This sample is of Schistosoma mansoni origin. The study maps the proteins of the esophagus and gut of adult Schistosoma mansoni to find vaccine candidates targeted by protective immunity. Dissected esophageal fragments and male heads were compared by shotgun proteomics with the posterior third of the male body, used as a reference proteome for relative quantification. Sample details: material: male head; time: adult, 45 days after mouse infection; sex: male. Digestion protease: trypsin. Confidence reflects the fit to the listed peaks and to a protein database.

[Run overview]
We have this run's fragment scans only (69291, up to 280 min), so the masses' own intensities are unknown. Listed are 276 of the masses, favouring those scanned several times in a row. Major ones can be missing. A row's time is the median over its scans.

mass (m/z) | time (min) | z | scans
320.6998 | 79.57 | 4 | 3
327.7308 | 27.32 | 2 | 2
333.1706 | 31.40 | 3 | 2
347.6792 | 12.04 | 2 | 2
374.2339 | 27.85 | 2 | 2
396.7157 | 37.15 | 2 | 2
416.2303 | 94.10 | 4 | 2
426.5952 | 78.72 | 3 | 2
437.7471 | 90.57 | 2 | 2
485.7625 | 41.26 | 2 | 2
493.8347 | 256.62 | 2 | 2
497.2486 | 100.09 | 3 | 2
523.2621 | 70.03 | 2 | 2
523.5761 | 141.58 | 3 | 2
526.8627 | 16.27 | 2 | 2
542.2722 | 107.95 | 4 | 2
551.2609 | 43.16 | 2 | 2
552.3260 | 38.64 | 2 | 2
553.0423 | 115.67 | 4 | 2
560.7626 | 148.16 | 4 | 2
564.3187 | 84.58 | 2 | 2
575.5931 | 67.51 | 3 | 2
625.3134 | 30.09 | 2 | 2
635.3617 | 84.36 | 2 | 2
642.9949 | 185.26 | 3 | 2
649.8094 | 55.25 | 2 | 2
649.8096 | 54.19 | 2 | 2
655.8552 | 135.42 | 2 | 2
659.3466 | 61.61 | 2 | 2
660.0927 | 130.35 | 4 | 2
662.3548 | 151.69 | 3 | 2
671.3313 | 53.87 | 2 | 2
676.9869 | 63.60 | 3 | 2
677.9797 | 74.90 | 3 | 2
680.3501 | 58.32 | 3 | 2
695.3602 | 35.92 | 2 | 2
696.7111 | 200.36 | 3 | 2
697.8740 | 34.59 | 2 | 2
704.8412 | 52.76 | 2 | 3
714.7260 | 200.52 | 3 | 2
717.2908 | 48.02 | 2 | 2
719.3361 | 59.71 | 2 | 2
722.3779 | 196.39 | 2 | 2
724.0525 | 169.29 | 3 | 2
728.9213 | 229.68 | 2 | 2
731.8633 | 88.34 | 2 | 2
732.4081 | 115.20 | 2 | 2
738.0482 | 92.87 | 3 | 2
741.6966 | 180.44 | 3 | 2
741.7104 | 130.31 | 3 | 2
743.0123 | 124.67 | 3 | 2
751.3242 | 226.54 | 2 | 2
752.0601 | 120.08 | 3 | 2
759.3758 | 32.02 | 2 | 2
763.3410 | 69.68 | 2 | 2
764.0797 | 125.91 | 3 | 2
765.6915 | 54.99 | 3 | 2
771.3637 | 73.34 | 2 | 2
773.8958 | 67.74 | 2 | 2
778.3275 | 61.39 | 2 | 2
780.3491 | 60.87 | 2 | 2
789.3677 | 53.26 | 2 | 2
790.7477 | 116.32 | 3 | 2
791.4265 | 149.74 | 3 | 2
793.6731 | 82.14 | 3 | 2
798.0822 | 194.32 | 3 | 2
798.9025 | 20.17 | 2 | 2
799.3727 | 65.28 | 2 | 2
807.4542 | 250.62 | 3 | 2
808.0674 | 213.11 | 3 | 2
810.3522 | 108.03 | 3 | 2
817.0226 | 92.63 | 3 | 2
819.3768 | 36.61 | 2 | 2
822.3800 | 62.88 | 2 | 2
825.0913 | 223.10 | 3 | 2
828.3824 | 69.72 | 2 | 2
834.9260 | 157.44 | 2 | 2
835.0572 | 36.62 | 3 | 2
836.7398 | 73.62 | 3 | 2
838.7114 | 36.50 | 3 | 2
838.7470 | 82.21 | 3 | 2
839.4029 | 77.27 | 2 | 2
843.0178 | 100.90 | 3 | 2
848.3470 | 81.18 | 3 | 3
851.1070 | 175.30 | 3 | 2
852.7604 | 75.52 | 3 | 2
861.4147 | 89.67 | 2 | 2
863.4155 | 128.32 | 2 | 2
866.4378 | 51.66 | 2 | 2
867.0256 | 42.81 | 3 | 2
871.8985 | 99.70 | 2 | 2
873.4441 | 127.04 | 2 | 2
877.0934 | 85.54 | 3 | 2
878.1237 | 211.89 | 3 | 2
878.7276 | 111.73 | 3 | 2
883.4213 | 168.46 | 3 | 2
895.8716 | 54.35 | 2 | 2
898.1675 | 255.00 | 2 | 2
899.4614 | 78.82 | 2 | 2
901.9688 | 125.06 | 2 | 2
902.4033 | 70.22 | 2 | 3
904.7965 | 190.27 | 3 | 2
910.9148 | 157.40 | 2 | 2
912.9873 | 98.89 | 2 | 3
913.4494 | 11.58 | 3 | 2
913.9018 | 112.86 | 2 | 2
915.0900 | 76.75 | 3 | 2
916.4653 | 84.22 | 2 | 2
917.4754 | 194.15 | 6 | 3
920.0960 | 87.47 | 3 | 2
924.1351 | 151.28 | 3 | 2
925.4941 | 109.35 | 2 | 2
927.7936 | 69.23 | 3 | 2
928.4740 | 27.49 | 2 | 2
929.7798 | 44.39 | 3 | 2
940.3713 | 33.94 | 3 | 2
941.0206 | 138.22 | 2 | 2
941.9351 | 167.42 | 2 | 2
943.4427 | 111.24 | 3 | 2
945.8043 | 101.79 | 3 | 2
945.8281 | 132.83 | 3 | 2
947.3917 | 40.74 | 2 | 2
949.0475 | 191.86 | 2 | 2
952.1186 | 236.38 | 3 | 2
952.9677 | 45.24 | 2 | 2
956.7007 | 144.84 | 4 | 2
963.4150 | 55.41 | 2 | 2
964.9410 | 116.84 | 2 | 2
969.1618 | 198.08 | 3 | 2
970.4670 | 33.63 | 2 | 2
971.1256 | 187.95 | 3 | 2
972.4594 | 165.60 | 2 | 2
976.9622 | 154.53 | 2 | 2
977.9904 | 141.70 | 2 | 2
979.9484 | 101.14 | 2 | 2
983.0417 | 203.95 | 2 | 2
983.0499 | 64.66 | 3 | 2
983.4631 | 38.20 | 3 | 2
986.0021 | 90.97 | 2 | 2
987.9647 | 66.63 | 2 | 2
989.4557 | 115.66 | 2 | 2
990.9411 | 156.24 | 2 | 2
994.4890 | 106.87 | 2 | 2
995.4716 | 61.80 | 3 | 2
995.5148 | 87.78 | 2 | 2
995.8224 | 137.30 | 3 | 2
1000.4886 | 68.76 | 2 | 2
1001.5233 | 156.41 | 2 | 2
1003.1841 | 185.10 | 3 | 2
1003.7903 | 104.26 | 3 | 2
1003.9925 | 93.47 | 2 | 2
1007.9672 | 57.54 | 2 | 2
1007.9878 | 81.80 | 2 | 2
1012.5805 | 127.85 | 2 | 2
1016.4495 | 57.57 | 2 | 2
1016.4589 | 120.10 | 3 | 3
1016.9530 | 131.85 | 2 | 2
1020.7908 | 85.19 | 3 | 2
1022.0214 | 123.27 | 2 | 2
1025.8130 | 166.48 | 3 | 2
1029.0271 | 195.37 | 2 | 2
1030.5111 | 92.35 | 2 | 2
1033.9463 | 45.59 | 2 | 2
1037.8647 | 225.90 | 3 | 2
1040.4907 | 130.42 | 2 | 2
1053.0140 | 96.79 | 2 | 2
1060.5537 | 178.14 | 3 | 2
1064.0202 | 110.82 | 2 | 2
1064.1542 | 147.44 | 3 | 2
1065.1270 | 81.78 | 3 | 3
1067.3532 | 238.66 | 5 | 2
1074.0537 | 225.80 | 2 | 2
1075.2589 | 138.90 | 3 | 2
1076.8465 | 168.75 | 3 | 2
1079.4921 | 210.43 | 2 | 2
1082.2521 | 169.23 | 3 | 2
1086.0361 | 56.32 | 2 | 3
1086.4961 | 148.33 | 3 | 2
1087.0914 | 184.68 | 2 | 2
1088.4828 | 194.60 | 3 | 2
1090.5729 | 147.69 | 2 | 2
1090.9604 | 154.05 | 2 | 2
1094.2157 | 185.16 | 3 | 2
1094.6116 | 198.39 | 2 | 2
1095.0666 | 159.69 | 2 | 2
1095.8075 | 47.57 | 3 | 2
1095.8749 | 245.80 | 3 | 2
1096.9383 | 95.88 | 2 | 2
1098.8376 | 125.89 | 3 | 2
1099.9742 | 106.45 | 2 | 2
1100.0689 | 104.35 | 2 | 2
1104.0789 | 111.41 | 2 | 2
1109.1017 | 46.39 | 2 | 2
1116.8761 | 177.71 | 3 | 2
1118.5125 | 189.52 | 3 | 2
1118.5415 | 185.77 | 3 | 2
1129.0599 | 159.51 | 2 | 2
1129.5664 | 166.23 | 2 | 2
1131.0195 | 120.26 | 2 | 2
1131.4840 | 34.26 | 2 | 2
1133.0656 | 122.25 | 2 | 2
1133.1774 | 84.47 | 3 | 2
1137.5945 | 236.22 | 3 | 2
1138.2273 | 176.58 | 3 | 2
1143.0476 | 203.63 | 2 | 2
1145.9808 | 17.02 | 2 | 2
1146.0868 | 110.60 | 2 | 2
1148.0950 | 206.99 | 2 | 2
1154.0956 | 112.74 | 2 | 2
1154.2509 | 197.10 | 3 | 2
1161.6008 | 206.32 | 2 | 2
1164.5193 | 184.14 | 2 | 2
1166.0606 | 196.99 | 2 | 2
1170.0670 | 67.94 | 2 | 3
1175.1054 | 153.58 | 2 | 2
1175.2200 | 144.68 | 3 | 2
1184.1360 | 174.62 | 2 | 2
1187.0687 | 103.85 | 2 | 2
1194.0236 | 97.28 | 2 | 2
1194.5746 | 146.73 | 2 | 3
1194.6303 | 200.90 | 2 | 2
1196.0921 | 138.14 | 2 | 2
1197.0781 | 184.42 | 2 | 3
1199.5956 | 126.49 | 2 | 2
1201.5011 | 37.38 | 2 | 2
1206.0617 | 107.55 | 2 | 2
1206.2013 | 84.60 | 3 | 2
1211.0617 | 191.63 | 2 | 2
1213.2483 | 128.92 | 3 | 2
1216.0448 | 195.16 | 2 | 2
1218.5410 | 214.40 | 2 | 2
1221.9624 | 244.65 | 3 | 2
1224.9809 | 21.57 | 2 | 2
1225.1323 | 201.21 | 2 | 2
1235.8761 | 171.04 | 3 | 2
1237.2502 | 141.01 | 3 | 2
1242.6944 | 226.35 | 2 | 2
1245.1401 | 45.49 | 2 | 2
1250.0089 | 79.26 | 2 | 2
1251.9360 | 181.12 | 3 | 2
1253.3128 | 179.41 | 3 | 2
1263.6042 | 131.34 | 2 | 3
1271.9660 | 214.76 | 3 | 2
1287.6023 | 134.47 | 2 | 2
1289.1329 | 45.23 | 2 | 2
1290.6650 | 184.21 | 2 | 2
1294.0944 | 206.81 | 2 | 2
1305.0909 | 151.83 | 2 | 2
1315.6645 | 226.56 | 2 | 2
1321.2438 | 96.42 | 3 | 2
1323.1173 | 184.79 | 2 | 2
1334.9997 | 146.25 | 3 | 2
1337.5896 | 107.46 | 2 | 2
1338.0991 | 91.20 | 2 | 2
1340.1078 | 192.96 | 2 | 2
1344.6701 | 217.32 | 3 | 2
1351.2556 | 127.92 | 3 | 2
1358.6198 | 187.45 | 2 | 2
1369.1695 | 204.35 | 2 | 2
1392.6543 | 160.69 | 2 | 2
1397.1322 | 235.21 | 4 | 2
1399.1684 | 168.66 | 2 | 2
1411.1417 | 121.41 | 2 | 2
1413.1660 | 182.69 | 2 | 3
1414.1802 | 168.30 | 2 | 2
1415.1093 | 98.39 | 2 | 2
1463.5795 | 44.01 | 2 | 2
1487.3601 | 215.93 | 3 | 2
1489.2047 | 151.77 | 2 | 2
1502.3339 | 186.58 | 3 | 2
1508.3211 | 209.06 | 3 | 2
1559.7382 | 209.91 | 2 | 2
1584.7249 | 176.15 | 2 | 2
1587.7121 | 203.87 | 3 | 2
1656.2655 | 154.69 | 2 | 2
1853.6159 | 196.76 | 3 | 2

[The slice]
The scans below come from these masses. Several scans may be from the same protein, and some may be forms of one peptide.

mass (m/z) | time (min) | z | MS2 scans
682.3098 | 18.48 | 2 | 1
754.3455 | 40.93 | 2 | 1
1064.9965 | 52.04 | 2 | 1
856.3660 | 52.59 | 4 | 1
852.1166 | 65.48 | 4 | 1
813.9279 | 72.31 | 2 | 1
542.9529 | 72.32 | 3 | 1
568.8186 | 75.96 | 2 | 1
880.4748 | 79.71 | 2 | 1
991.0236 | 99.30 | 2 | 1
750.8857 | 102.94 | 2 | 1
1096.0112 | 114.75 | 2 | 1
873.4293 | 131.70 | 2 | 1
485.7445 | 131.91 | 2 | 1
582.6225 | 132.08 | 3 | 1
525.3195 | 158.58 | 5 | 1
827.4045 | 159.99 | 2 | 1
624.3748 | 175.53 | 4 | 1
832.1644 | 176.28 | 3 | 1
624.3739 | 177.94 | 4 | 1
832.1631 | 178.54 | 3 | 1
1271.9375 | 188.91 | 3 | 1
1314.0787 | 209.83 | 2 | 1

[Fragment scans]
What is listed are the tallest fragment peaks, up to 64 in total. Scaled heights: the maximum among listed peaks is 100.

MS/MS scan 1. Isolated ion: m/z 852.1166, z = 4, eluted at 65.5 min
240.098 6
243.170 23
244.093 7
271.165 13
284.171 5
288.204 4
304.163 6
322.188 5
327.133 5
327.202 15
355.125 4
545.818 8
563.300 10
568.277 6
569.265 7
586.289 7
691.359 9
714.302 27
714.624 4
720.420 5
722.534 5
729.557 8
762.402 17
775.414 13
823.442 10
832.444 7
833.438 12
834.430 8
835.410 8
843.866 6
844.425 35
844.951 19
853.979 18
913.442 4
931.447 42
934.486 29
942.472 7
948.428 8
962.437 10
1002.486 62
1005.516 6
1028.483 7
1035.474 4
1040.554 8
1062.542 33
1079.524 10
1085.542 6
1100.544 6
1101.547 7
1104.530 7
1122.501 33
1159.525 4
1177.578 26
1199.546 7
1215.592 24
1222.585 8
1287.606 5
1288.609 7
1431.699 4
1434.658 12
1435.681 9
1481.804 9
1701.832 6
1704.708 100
Peptide matches:
1) QTLNEPSSSSMDSNQQSFTHDNDNTLNEHK (low, 60%)
Ion assignments:
284.171 → y(2)+ +HK
1199.546 → y(10)+
1122.501 → y(19)++
586.289 → b(5)+
568.277 → b(5)-H2O+
569.265 → b(5)-NH3+

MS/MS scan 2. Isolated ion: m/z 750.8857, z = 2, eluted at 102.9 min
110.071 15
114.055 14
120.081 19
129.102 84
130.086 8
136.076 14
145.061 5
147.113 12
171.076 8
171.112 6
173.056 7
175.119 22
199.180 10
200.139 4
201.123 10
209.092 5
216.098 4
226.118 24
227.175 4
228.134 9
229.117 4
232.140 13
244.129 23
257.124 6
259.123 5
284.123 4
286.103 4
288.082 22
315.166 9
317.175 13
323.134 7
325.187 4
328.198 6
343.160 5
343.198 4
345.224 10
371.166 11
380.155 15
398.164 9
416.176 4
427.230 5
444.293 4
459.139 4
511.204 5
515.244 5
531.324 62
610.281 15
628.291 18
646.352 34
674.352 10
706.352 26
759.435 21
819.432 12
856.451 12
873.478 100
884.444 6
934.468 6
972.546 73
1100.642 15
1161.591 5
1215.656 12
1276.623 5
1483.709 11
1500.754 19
Peptide matches:
1) [Acetyl]-AGDDKVNIDSVIGR (high, 99%)
Ion assignments:
175.119 → y(1)+ +R
232.140 → y(2)+ +G
345.224 → y(3)+ +I
444.293 → y(4)+ +V
531.324 → y(5)+ +S
646.352 → y(6)+ +D
759.435 → y(7)+ +I
873.478 → y(8)+ +N
972.546 → y(9)+ +V
1100.642 → y(10)+ +K
114.055 → b(1)+ +[Acetyl]-A
171.076 → b(2)+ +G
286.103 → b(3)+ +D
628.291 → b(6)+ +DKV
328.198 → y(3)-NH3+
856.451 → y(8)-NH3+
610.281 → b(6)-H2O+
1500.754 → precursor+
145.061 → int. GD-CO
171.112 → int. IG
173.056 → int. GD
200.139 → int. NI-CO
201.123 → int. ID-CO
228.134 → int. NI
229.117 → int. ID
244.129 → int. DK
288.082 → int. GDD
343.160 → int. NID
343.198 → int. DKV
416.176 → int. GDDK

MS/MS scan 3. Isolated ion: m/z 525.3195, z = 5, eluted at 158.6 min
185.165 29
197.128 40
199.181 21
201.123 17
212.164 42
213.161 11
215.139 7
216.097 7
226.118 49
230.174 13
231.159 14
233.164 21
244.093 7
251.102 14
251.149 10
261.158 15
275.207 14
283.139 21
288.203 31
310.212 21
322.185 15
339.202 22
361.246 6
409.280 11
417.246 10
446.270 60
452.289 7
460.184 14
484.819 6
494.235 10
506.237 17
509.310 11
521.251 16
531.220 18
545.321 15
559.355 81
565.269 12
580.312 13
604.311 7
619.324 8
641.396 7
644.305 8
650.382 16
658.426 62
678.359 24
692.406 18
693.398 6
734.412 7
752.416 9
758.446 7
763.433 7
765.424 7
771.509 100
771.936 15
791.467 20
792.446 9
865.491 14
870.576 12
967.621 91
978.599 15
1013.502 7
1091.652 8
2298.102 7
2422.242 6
Peptide matches:
1) NELHALLDKPQLLGIPVLVLGNKK (high, 99%)
Ion assignments:
275.207 → y(2)+ +KK
446.270 → y(4)+ +GN
559.355 → y(5)+ +L
658.426 → y(6)+ +V
771.509 → y(7)+ +L
870.576 → y(8)+ +V
967.621 → y(9)+ +P
244.093 → b(2)+ +NE
494.235 → b(4)+ +LH
565.269 → b(5)+ +A
283.139 → b(5)++
678.359 → b(6)+ +L
771.936 → b(14)++
641.396 → y(6)-NH3+
734.412 → b(13)-H2O++
216.097 → a(2)+
185.165 → int. VL-CO
197.128 → int. PV
213.161 → int. VL
226.118 → int. PQ
251.149 → int. LH
310.212 → int. IPV
322.185 → int. LHA
339.202 → int. PQL
409.280 → int. PVLV
452.289 → int. PQLL
509.310 → int. PQLLG

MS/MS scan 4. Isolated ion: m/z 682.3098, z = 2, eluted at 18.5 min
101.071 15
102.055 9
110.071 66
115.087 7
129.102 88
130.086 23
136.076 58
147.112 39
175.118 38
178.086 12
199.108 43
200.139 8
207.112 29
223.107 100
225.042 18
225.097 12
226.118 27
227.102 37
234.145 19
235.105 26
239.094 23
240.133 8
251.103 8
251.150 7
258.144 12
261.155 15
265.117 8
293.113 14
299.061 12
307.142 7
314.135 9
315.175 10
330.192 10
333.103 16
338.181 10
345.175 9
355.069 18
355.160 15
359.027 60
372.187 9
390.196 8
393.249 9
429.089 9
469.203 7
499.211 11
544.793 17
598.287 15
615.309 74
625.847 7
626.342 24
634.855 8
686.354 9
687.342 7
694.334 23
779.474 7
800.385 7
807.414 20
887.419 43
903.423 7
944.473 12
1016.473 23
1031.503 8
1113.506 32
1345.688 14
Peptide matches:
1) SYPESNAPQENK (high, 99%)
Ion assignments:
147.112 → y(1)+ +K
261.155 → y(2)+ +N
390.196 → y(3)+ +E
615.309 → y(5)+ +PQ
686.354 → y(6)+ +A
800.385 → y(7)+ +N
887.419 → y(8)+ +S
1016.473 → y(9)+ +E
1113.506 → y(10)+ +P
251.103 → b(2)+ +SY
129.102 → y(1)-H2O+
130.086 → y(1)-NH3+
372.187 → y(3)-H2O+
598.287 → y(5)-NH3+
223.107 → a(2)+
314.135 → int. PES
355.160 → int. PQE
469.203 → int. PQEN
499.211 → int. PESNA
101.071 → immonium Q
102.055 → immonium E
136.076 → immonium Y
Likely also present: AYVSHLSSSAQSK (2+, m/z 682.84): y(2)+ 234.145, y(7)+ 694.334, y(8)+ 807.414, y(9)+ 944.473, y(10)+ 1031.503

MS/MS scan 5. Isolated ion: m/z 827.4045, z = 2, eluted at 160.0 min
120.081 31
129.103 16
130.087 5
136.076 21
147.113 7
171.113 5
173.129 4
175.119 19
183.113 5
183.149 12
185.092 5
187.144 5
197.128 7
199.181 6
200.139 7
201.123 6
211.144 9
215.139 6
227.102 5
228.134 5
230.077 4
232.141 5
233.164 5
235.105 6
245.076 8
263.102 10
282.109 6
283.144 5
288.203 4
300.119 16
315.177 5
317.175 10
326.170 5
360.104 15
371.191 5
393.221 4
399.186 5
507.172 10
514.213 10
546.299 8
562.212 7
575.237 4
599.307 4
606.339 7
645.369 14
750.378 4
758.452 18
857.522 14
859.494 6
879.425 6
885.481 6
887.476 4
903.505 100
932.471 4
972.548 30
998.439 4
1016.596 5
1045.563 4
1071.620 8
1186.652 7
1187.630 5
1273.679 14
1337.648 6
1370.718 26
Peptide matches:
1) FDEDMIPTVGFNLR (high, 99%)
Ion assignments:
175.119 → y(1)+ +R
288.203 → y(2)+ +L
606.339 → y(5)+ +GFN
903.505 → y(8)+ +PTV
1016.596 → y(9)+ +I
263.102 → b(2)+ +FD
507.172 → b(4)+ +ED
235.105 → a(2)+
360.104 → int. DED
120.081 → immonium F

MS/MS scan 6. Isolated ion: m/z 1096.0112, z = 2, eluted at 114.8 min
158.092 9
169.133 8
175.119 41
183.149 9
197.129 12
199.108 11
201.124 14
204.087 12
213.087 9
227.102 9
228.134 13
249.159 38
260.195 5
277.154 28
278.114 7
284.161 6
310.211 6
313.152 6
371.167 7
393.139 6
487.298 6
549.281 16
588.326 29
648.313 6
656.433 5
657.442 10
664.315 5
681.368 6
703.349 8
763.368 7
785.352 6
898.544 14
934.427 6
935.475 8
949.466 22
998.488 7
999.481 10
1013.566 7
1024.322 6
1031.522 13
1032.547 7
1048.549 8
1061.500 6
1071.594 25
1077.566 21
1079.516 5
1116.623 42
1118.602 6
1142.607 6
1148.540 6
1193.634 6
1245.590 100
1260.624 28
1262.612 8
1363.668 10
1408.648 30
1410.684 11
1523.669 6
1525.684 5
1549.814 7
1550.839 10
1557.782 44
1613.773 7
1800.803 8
Peptide matches:
1) YIINYDYPSQTEDYIHR picked at isotope +1 (high, 98%)
Ion assignments:
175.119 → y(1)+ +R
588.326 → y(4)+ +YIH
703.349 → y(5)+ +D
1061.500 → y(8)+ +QTE
1148.540 → y(9)+ +S
1245.590 → y(10)+ +P
1408.648 → y(11)+ +Y
1523.669 → y(12)+ +D
1800.803 → y(14)+ +NY
277.154 → b(2)+ +YI
158.092 → y(1)-NH3+
249.159 → a(2)+
313.152 → int. PSQ
393.139 → int. NYD

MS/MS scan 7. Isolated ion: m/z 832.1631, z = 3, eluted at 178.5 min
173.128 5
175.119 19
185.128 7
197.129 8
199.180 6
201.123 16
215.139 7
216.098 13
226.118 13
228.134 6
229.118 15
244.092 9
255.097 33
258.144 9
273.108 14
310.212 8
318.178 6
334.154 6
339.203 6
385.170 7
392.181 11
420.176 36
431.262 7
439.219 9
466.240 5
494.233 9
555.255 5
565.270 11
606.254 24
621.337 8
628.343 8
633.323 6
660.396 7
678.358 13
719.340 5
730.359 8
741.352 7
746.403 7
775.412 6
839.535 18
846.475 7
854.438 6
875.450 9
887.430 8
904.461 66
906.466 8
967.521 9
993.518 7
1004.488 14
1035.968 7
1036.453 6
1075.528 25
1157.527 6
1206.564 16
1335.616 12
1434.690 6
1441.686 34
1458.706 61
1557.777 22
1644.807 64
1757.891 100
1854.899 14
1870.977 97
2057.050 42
Against scan 3, the neutral mass is about 128.09 Da lighter. The peaks in common include that scan's b(2)+, b(4)+, b(5)+ and b(6)+. Shifted by that mass: that scan's y(4)+ to 318.178 (y(3)+ here), y(5)+ to 431.262 (y(4)+ here), y(9)+ to 839.535 (y(8)+ here).
Peptide matches:
1) NELHALLDKPQLLGIPVLVLGNK (fairly high, 90%)
Ion assignments:
318.178 → y(3)+ +GNK
431.262 → y(4)+ +L
839.535 → y(8)+
244.092 → b(2)+ +NE
494.233 → b(4)+ +LH
565.270 → b(5)+ +A
678.358 → b(6)+ +L
906.466 → b(8)+ +LD
621.337 → b(11)-H2O++
216.098 → a(2)+
466.240 → a(4)+

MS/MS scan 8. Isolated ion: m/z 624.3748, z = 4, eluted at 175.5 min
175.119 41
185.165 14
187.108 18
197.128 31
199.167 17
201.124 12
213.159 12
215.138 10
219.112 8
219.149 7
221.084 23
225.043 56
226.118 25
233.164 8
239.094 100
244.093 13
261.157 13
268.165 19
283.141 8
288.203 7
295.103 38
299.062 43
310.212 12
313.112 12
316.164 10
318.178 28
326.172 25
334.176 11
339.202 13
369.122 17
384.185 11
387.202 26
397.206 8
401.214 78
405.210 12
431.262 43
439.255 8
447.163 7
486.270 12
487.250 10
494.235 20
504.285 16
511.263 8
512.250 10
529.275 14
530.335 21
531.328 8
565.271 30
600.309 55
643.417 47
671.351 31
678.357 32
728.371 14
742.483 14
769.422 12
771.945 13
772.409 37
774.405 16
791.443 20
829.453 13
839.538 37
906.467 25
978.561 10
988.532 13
Same neutral mass as scan 7, in a different charge state, but 3 min earlier. The peaks in common include that scan's b(2)+, b(4)+, b(5)+, b(6)+, b(8)+, y(3)+, y(4)+ and y(8)+.
Peptide matches:
1) NELHALLDKPQLLGIPVLVLGNK (high, 99%)
Ion assignments:
261.157 → y(2)+ +NK
318.178 → y(3)+ +G
431.262 → y(4)+ +L
530.335 → y(5)+ +V
643.417 → y(6)+ +L
742.483 → y(7)+ +V
839.538 → y(8)+ +P
244.093 → b(2)+ +NE
494.235 → b(4)+ +LH
565.271 → b(5)+ +A
283.141 → b(5)++
678.357 → b(6)+ +L
791.443 → b(7)+ +L
906.467 → b(8)+ +D
771.945 → b(14)++
774.405 → b(7)-NH3+
268.165 → int. GIP
310.212 → int. IPV
339.202 → int. PQL

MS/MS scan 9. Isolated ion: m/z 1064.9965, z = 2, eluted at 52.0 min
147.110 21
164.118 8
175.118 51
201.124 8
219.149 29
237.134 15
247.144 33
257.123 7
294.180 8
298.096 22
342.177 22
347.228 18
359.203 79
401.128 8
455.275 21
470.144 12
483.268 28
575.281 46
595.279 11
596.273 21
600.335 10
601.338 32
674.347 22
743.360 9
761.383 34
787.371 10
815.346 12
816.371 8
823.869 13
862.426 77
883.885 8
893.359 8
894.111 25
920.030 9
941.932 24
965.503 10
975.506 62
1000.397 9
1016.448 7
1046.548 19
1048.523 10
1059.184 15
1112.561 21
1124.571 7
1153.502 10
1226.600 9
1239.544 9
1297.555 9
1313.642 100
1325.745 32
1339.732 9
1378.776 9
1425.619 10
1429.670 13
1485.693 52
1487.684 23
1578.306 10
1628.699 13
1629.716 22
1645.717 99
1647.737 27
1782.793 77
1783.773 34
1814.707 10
Peptide matches:
1) VFVHC[Carbamidomethyl]GDSNHLTSVSEPSR picked at isotope +1 (high, 99%)
Ion assignments:
175.118 → y(1)+ +R
359.203 → y(3)+ +PS
575.281 → y(5)+ +SE
674.347 → y(6)+ +V
761.383 → y(7)+ +S
862.426 → y(8)+ +T
975.506 → y(9)+ +L
1112.561 → y(10)+ +H
1226.600 → y(11)+ +N
1313.642 → y(12)+ +S
1485.693 → y(14)+ +GD
743.360 → y(14)++
1645.717 → y(15)+ +C[Carbamidomethyl]
1782.793 → y(16)+ +H
247.144 → b(2)+ +VF
483.268 → b(4)+ +VH
815.346 → b(7)+ +C[Carbamidomethyl]GD
1153.502 → b(10)+ +SNH
342.177 → y(3)-NH3+
1628.699 → y(15)-NH3+
219.149 → a(2)+
455.275 → a(4)+
237.134 → int. VH
298.096 → int. HC[Carbamidomethyl]
470.144 → int. HC[Carbamidomethyl]GD
1629.716 → y(15)-NH3+ iso1

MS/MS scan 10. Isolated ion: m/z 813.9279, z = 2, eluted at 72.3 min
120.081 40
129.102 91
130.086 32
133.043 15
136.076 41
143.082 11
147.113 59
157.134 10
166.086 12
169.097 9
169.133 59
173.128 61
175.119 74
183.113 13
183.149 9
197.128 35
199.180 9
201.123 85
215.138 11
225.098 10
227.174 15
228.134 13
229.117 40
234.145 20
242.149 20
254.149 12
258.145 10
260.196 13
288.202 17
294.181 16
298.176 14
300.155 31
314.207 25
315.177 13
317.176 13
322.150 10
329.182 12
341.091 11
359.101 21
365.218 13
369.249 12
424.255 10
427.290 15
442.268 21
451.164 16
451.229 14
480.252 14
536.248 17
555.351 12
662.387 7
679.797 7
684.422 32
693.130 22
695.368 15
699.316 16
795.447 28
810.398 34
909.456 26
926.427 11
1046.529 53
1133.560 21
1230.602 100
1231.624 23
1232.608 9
Peptide matches:
1) TVPVPSHVDYLNASK (high, 99%)
Ion assignments:
147.113 → y(1)+ +K
234.145 → y(2)+ +S
695.368 → y(6)+
810.398 → y(7)+ +D
1046.529 → y(9)+ +HV
1133.560 → y(10)+ +S
1230.602 → y(11)+ +P
201.123 → b(2)+ +TV
298.176 → b(3)+ +P
129.102 → y(1)-H2O+
130.086 → y(1)-NH3+
183.113 → b(2)-H2O+
173.128 → a(2)+
294.181 → int. PVP
322.150 → int. PSH
536.248 → int. PSHVD
136.076 → immonium Y

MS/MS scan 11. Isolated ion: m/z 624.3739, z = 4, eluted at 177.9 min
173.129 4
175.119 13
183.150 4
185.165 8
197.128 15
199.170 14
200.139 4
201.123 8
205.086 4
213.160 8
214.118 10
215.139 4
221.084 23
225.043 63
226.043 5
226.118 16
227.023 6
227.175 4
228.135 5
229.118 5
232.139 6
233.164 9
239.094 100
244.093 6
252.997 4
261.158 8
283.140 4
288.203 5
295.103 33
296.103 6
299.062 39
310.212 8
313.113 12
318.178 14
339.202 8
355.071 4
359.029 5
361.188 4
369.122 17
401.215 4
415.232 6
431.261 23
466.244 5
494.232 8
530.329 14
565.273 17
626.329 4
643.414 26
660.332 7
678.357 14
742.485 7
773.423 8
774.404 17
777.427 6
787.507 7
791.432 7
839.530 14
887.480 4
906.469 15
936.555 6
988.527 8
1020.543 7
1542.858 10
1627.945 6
Same neutral mass as scan 7, in a different charge state. Recurring here: scan 7's b(2)+, b(4)+, b(5)+, b(6)+, b(8)+, y(3)+, y(4)+ and y(8)+.
Peptide matches:
1) NELHALLDKPQLLGIPVLVLGNK (high, 99%)
Ion assignments:
261.158 → y(2)+ +NK
318.178 → y(3)+ +G
431.261 → y(4)+ +L
530.329 → y(5)+ +V
643.414 → y(6)+ +L
742.485 → y(7)+ +V
839.530 → y(8)+ +P
244.093 → b(2)+ +NE
494.232 → b(4)+ +LH
565.273 → b(5)+ +A
283.140 → b(5)++
678.357 → b(6)+ +L
791.432 → b(7)+ +L
906.469 → b(8)+ +D
1542.858 → b(14)+
773.423 → b(7)-H2O+
466.244 → a(4)+
310.212 → int. IPV
339.202 → int. PQL

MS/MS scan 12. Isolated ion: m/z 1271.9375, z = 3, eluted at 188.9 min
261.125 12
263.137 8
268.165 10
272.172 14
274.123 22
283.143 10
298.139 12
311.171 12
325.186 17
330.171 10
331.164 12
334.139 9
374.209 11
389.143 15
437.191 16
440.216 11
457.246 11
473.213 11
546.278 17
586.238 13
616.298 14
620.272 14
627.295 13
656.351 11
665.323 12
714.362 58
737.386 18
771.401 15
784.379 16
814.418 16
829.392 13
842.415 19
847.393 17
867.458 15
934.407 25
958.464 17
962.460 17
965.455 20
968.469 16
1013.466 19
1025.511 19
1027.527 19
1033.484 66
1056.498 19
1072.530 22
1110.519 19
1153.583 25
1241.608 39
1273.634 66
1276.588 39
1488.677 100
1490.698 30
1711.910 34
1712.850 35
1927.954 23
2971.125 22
Peptide matches:
1) IMRPTDVPDQGLLC[Carbamidomethyl]DLLWSDPDKDVTGWGENDR (low, 60%)
Ion assignments:
934.407 → y(8)+
1033.484 → y(9)+ +V
1276.588 → y(11)+ +KD
1488.677 → y(13)+ +PD
714.362 → b(6)+
1025.511 → b(9)+ +VPD
1153.583 → b(10)+ +Q
847.393 → b(15)-H2O++
440.216 → int. VPDQ

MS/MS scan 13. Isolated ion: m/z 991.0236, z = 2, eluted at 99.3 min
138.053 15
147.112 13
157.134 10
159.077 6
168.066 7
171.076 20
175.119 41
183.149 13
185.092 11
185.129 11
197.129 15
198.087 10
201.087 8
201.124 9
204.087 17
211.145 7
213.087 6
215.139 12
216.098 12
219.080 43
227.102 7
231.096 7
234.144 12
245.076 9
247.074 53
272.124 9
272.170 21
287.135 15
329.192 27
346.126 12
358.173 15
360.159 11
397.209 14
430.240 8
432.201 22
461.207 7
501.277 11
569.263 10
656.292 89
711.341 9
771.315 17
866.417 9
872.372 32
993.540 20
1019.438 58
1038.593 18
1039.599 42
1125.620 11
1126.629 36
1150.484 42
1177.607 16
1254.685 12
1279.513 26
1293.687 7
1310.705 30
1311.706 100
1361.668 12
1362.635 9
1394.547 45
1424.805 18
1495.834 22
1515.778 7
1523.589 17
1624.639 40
Peptide matches:
1) TGQAEALGQSPEVVIATPGR (high, 99%)
Ion assignments:
175.119 → y(1)+ +R
329.192 → y(3)+ +PG
430.240 → y(4)+ +T
501.277 → y(5)+ +A
1038.593 → y(10)+
1125.620 → y(11)+ +S
1310.705 → y(13)+ +GQ
159.077 → b(2)+ +TG
287.135 → b(3)+ +Q
358.173 → b(4)+ +A
1293.687 → y(13)-NH3+

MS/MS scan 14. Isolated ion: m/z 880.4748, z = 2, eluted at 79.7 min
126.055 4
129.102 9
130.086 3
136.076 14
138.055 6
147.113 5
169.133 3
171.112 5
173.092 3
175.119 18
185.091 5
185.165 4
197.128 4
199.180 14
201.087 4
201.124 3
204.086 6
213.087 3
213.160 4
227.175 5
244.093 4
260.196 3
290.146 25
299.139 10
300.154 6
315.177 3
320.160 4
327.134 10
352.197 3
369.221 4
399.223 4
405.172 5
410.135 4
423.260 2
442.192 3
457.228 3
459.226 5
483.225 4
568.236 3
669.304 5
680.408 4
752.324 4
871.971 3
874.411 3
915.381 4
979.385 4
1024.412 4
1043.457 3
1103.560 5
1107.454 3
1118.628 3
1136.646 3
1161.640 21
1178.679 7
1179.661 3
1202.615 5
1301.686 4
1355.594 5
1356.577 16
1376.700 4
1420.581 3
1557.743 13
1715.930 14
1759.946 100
Peptide matches:
1) YYVGVPTGSRPITPPR (fairly high, 90%)
Ion assignments:
175.119 → y(1)+ +R
369.221 → y(3)+ +PP
680.408 → y(6)+ +PIT
1178.679 → y(11)+
327.134 → b(2)+ +YY
483.225 → b(4)+ +VG
352.197 → y(3)-NH3+
1161.640 → y(11)-NH3+
299.139 → a(2)+
871.971 → precursor-NH3++
1759.946 → precursor+
320.160 → int. YVG
136.076 → immonium Y

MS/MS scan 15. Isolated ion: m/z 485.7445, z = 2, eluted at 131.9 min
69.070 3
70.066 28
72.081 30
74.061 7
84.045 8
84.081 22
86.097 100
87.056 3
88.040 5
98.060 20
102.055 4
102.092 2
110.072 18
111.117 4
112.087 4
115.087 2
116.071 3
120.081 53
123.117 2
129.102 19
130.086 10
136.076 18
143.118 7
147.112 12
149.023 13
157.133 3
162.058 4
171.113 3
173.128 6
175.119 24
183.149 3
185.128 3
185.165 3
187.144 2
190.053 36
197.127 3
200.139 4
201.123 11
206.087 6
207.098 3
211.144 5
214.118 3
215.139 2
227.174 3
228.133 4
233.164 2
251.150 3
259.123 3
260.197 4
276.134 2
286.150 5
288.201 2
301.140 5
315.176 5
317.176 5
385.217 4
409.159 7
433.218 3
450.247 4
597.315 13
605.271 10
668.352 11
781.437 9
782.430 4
Peptide matches:
1) [Acetyl]-M[Oxidation]LAFFQR (high, 99%)
Ion assignments:
175.119 → y(1)+ +R
450.247 → y(3)+ +FQ
597.315 → y(4)+ +F
668.352 → y(5)+ +A
781.437 → y(6)+ +L
190.053 → b(1)+ +[Acetyl]-M[Oxidation]
286.150 → y(2)-NH3+
433.218 → y(3)-NH3+
162.058 → a(1)+
157.133 → int. LA-CO
185.128 → int. LA
276.134 → int. FQ
84.045 → immonium Q-NH3
86.097 → immonium L/I
112.087 → immonium R-NH3
120.081 → immonium F

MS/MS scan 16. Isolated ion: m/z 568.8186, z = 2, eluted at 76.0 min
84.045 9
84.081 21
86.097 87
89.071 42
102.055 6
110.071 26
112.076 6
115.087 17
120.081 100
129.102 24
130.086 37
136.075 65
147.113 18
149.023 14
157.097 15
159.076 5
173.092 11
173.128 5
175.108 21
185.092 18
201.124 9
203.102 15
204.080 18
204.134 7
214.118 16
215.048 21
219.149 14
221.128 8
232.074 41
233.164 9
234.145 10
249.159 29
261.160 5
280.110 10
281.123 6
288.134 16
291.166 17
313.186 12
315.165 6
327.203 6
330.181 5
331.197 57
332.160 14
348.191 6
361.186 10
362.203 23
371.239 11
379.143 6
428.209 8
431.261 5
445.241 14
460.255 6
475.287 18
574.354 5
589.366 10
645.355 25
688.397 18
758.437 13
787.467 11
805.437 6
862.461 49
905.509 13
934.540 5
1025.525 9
Peptide matches:
1) TTFVNVIASGK (high, 99%)
Ion assignments:
147.113 → y(1)+ +K
204.134 → y(2)+ +G
291.166 → y(3)+ +S
362.203 → y(4)+ +A
475.287 → y(5)+ +I
574.354 → y(6)+ +V
688.397 → y(7)+ +N
787.467 → y(8)+ +V
934.540 → y(9)+ +F
203.102 → b(2)+ +TT
129.102 → y(1)-H2O+
130.086 → y(1)-NH3+
185.092 → b(2)-H2O+
332.160 → b(3)-H2O+
175.108 → a(2)+
313.186 → int. VNV
327.203 → int. NVI
330.181 → int. TFV-H2O
348.191 → int. TFV
361.186 → int. FVN
460.255 → int. FVNV
84.081 → immonium K-NH3
86.097 → immonium L/I
120.081 → immonium F
Likely also present: AC[Carbamidomethyl]FISLNPSK (2+, m/z 568.79): b(2)+ 232.074, y(2)+ 234.145, y(3)+ 331.197, b(3)+ 379.143, y(4)+ 445.241, y(6)+ 645.355, y(7)+ 758.437, y(8)+ 905.509

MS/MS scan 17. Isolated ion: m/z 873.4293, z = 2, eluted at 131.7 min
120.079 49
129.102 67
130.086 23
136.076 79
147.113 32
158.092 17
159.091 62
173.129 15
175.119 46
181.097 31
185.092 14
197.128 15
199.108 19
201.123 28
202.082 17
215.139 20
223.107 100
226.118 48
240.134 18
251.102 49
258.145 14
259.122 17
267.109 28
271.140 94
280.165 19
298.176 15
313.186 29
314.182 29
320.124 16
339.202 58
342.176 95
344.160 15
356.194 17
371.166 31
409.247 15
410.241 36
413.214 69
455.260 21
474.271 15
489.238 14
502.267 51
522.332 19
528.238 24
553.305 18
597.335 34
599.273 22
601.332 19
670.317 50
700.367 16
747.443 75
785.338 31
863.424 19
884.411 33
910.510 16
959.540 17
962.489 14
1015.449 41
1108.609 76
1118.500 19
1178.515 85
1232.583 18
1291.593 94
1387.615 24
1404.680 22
Peptide matches:
1) GVNAIIYMVDAADHEK (high, 99%)
Ion assignments:
147.113 → y(1)+ +K
413.214 → y(3)+ +HE
528.238 → y(4)+ +D
599.273 → y(5)+ +A
670.317 → y(6)+ +A
785.338 → y(7)+ +D
884.411 → y(8)+ +V
1015.449 → y(9)+ +M
1178.515 → y(10)+ +Y
1291.593 → y(11)+ +I
1404.680 → y(12)+ +I
271.140 → b(3)+ +GVN
342.176 → b(4)+ +A
455.260 → b(5)+ +I
130.086 → y(1)-NH3+
258.145 → y(2)-H2O+
129.102 → a(2)+
314.182 → a(4)+
267.109 → int. HE
136.076 → immonium Y

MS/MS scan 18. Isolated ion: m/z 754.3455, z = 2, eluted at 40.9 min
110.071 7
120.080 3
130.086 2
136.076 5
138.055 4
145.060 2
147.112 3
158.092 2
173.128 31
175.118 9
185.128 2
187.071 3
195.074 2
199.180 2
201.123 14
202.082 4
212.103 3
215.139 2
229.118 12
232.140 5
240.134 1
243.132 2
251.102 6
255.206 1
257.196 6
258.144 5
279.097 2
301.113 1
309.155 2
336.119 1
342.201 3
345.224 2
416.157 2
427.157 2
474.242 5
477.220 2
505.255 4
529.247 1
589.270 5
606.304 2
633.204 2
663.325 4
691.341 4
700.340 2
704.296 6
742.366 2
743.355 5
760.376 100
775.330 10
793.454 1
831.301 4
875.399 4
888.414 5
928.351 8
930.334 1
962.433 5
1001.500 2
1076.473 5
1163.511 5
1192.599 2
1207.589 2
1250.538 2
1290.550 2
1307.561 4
Peptide matches:
1) SIGSSNSDPGTC[Carbamidomethyl]IGR (high, 99%)
Ion assignments:
175.118 → y(1)+ +R
232.140 → y(2)+ +G
345.224 → y(3)+ +I
505.255 → y(4)+ +C[Carbamidomethyl]
606.304 → y(5)+ +T
663.325 → y(6)+ +G
760.376 → y(7)+ +P
875.399 → y(8)+ +D
962.433 → y(9)+ +S
1076.473 → y(10)+ +N
1163.511 → y(11)+ +S
1250.538 → y(12)+ +S
1307.561 → y(13)+ +G
201.123 → b(2)+ +SI
258.144 → b(3)+ +G
158.092 → y(1)-NH3+
589.270 → y(5)-NH3+
742.366 → y(7)-H2O+
743.355 → y(7)-NH3+
1290.550 → y(13)-NH3+
240.134 → b(3)-H2O+
173.128 → a(2)+
145.060 → int. GS
202.082 → int. SN
416.157 → int. PGTC[Carbamidomethyl]

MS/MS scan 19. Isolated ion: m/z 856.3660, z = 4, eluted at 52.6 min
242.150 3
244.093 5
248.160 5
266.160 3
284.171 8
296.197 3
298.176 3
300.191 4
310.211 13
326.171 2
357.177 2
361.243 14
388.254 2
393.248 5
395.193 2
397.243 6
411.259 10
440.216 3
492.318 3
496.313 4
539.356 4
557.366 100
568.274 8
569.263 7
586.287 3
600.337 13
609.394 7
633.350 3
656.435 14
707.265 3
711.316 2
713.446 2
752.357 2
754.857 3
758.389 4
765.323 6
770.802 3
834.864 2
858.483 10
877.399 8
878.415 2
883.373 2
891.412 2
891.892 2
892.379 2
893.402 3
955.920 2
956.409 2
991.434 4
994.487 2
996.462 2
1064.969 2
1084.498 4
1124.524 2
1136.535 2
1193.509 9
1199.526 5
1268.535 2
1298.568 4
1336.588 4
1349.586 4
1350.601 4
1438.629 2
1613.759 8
Peptide matches:
1) QTLNEPSSSSM[Oxidation]DSNQQSFTHDNDNTLNEHK picked at isotope +1 (low, 55%)
Ion assignments:
284.171 → y(2)+ +HK
1084.498 → y(9)+
1199.526 → y(10)+ +D
1336.588 → y(11)+ +H
1064.969 → y(18)++
586.287 → b(5)+
266.160 → y(2)-H2O+
891.892 → y(15)-NH3++
955.920 → y(16)-NH3++
326.171 → b(3)-NH3+
440.216 → b(4)-NH3+
568.274 → b(5)-H2O+
569.263 → b(5)-NH3+
752.357 → b(7)-H2O+

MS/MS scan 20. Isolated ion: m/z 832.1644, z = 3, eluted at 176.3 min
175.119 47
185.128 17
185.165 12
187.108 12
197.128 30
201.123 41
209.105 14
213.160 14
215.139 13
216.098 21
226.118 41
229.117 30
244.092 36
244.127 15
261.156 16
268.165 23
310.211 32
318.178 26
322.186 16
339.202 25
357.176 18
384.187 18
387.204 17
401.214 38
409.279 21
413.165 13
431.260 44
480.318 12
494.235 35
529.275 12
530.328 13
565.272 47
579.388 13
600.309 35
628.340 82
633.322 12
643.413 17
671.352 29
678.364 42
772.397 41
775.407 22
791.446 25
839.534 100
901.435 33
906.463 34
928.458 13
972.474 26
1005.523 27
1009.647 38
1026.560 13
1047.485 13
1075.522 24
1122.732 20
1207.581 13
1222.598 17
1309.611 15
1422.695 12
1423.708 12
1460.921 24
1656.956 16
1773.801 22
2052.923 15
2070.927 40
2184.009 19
The same neutral mass as scan 8, at another charge. Shared peaks include scan 8's b(7)+, b(8)+, y(2)+, y(3)+, y(4)+, y(5)+, y(6)+ and y(8)+.
Peptide matches:
1) NELHALLDKPQLLGIPVLVLGNK (high, 99%)
Ion assignments:
261.156 → y(2)+ +NK
318.178 → y(3)+ +G
431.260 → y(4)+ +L
530.328 → y(5)+ +V
643.413 → y(6)+ +L
839.534 → y(8)+ +PV
1009.647 → y(10)+ +GI
1122.732 → y(11)+ +L
1460.921 → y(14)+ +PQL
244.092 → b(2)+ +NE
357.176 → b(3)+ +L
494.235 → b(4)+ +H
565.272 → b(5)+ +A
678.364 → b(6)+ +L
791.446 → b(7)+ +L
906.463 → b(8)+ +D
244.127 → y(2)-NH3+
216.098 → a(2)+
268.165 → int. GIP
310.211 → int. IPV
322.186 → int. LHA
339.202 → int. PQL
409.279 → int. PVLV
579.388 → int. PVLVLG

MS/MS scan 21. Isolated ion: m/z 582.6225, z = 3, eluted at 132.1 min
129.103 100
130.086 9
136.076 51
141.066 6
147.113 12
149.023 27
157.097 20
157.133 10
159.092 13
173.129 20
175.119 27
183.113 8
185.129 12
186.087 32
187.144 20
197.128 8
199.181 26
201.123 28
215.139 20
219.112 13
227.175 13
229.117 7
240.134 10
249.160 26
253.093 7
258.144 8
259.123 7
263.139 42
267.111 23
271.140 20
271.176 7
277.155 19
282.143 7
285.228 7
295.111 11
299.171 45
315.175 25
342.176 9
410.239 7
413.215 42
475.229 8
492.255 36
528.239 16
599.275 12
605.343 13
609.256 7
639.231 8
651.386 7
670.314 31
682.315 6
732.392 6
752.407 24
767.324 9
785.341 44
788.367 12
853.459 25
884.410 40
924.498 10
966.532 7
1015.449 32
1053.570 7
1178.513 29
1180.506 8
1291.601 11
Same neutral mass as scan 17, in a different charge state and at about the same time. Recurring here: that scan's y(4)+, y(5)+, y(6)+, y(7)+, y(8)+, y(9)+, y(10)+ and y(11)+.
Peptide matches:
1) GVNAIIYMVDAADHEK (high, 99%)
Ion assignments:
147.113 → y(1)+ +K
413.215 → y(3)+ +HE
528.239 → y(4)+ +D
599.275 → y(5)+ +A
670.314 → y(6)+ +A
785.341 → y(7)+ +D
884.410 → y(8)+ +V
1015.449 → y(9)+ +M
1178.513 → y(10)+ +Y
1291.601 → y(11)+ +I
157.097 → b(2)+ +GV
271.140 → b(3)+ +N
342.176 → b(4)+ +A
130.086 → y(1)-NH3+
258.144 → y(2)-H2O+
767.324 → y(7)-H2O+
129.103 → a(2)+
157.133 → int. AI-CO
185.129 → int. AI
186.087 → int. NA
199.181 → int. II-CO
227.175 → int. II
249.160 → int. IY-CO
253.093 → int. DH
277.155 → int. IY
295.111 → int. YM
299.171 → int. NAI
136.076 → immonium Y

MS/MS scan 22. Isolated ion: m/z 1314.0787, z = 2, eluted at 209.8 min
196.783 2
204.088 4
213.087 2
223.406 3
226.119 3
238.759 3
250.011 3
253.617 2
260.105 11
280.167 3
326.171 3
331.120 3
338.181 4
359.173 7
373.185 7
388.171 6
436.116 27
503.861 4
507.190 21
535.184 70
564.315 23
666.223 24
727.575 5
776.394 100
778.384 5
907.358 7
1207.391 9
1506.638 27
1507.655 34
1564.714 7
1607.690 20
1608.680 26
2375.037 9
Peptide matches:
1) C[Pyro-carbamidomethyl]EYVMQLITPAAC[Carbamidomethyl]SEDPDELFR (low, 40%)
Ion assignments:
564.315 → y(4)+
776.394 → y(6)+ +PD
1506.638 → y(13)+
436.116 → b(3)+ +C[Pyro-carbamidomethyl]EY
535.184 → b(4)+ +V
666.223 → b(5)+ +M
907.358 → b(7)+ +QL
1607.690 → b(14)+
507.190 → a(4)+
213.087 → int. DP
260.105 → int. MQ
359.173 → int. VMQ
1608.680 → b(14)+ iso1

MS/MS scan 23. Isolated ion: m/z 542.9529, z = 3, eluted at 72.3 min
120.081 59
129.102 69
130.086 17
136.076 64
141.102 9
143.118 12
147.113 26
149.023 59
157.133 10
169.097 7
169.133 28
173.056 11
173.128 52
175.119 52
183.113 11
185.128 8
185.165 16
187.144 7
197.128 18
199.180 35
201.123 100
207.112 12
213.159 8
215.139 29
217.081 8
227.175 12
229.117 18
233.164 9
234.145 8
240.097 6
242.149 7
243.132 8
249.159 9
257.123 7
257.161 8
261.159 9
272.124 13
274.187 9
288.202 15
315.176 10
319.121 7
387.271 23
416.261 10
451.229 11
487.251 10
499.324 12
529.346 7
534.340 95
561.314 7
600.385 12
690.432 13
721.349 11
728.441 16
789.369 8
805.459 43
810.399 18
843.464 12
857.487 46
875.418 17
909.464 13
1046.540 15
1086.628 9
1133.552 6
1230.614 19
The same neutral mass as scan 10, in a different charge state and at about the same time. Shared peaks include scan 10's b(2)+, y(1)+, y(2)+, y(7)+, y(10)+ and y(11)+.
Peptide matches:
1) TVPVPSHVDYLNASK (high, 99%)
Ion assignments:
147.113 → y(1)+ +K
234.145 → y(2)+ +S
810.399 → y(7)+
909.464 → y(8)+ +V
1133.552 → y(10)+ +SH
1230.614 → y(11)+ +P
201.123 → b(2)+ +TV
129.102 → y(1)-H2O+
130.086 → y(1)-NH3+
183.113 → b(2)-H2O+
173.128 → a(2)+
136.076 → immonium Y

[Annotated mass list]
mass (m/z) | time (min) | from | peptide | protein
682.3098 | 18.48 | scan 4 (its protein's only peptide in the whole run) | SYPESNAPQENK | BAT2_N domain-containing protein (A0A3Q0KCD9) (rests on one peptide)
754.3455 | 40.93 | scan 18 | SIGSSNSDPGTC[Carbamidomethyl]IGR | Glucosidase 2 subunit beta (A0A3Q0KLU8)
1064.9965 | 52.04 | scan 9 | VFVHC[Carbamidomethyl]GDSNHLTSVSEPSR picked at isotope +1 | Glucosidase 2 subunit beta (A0A3Q0KLU8)
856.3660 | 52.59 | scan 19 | QTLNEPSSSSM[Oxidation]DSNQQSFTHDNDNTLNEHK picked at isotope +1 (uncertain) | Glucosidase 2 subunit beta (A0A3Q0KLU8), if the peptide is right
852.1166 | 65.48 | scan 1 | QTLNEPSSSSMDSNQQSFTHDNDNTLNEHK (uncertain) | Glucosidase 2 subunit beta (A0A3Q0KLU8), if the peptide is right
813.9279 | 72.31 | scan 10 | TVPVPSHVDYLNASK | cox1
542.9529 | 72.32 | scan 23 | TVPVPSHVDYLNASK | cox1
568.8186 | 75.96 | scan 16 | TTFVNVIASGK | ADP-ribosylation factor-like 10, arl10 (G4VC98)
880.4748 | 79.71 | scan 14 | YYVGVPTGSRPITPPR | Serine/threonine-protein phosphatase (Q3ZFF5)
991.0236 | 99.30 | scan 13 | TGQAEALGQSPEVVIATPGR | RNA helicase (G4V8E4)
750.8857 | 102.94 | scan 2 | [Acetyl]-AGDDKVNIDSVIGR | Serine/threonine-protein phosphatase (Q3ZFF5)
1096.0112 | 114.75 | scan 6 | YIINYDYPSQTEDYIHR picked at isotope +1 | RNA helicase (G4V8E4)
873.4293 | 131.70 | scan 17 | GVNAIIYMVDAADHEK | ADP-ribosylation factor-like 10, arl10 (G4VC98)
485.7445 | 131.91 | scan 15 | [Acetyl]-M[Oxidation]LAFFQR | ADP-ribosylation factor-like 10, arl10 (G4VC98)
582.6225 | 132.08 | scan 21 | GVNAIIYMVDAADHEK | ADP-ribosylation factor-like 10, arl10 (G4VC98)
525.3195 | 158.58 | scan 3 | NELHALLDKPQLLGIPVLVLGNKK | ADP-ribosylation factor-like 10, arl10 (G4VC98)
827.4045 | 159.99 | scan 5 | FDEDMIPTVGFNLR | ADP-ribosylation factor-like 10, arl10 (G4VC98)
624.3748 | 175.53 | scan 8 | NELHALLDKPQLLGIPVLVLGNK | ADP-ribosylation factor-like 10, arl10 (G4VC98)
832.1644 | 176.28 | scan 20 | NELHALLDKPQLLGIPVLVLGNK | ADP-ribosylation factor-like 10, arl10 (G4VC98)
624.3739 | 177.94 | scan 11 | NELHALLDKPQLLGIPVLVLGNK | ADP-ribosylation factor-like 10, arl10 (G4VC98)
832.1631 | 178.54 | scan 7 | NELHALLDKPQLLGIPVLVLGNK | ADP-ribosylation factor-like 10, arl10 (G4VC98)
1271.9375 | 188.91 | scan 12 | IMRPTDVPDQGLLC[Carbamidomethyl]DLLWSDPDKDVTGWGENDR (uncertain) | Serine/threonine-protein phosphatase (Q3ZFF5), if the peptide is right
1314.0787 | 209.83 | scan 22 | C[Pyro-carbamidomethyl]EYVMQLITPAAC[Carbamidomethyl]SEDPDELFR (only a guess) | Glucosidase 2 subunit beta (A0A3Q0KLU8), if the peptide is right

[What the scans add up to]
- Scans 2 and 14: 2 peptides of Serine/threonine-protein phosphatase (Q3ZFF5). These scans cover residues 2-15 and 304-319 of its 327 residues. Scan 12 may belong here too.
- Scans 3, 5, 7, 8, 11, 15, 16, 17, 20 and 21: 6 peptides of ADP-ribosylation factor-like 10, arl10 (G4VC98). These scans cover residues 1-7, 34-58, 88-103 and 109-132 of its 185 residues.
- Scans 6 and 13: 2 peptides of RNA helicase (G4V8E4). These scans cover residues 191-210 and 388-404 of its 875 residues.
- Scans 9 and 18: 2 peptides of Glucosidase 2 subunit beta (A0A3Q0KLU8). These scans cover residues 355-369 and 404-422 of its 450 residues. Scans 1, 19 and 22 may belong here too.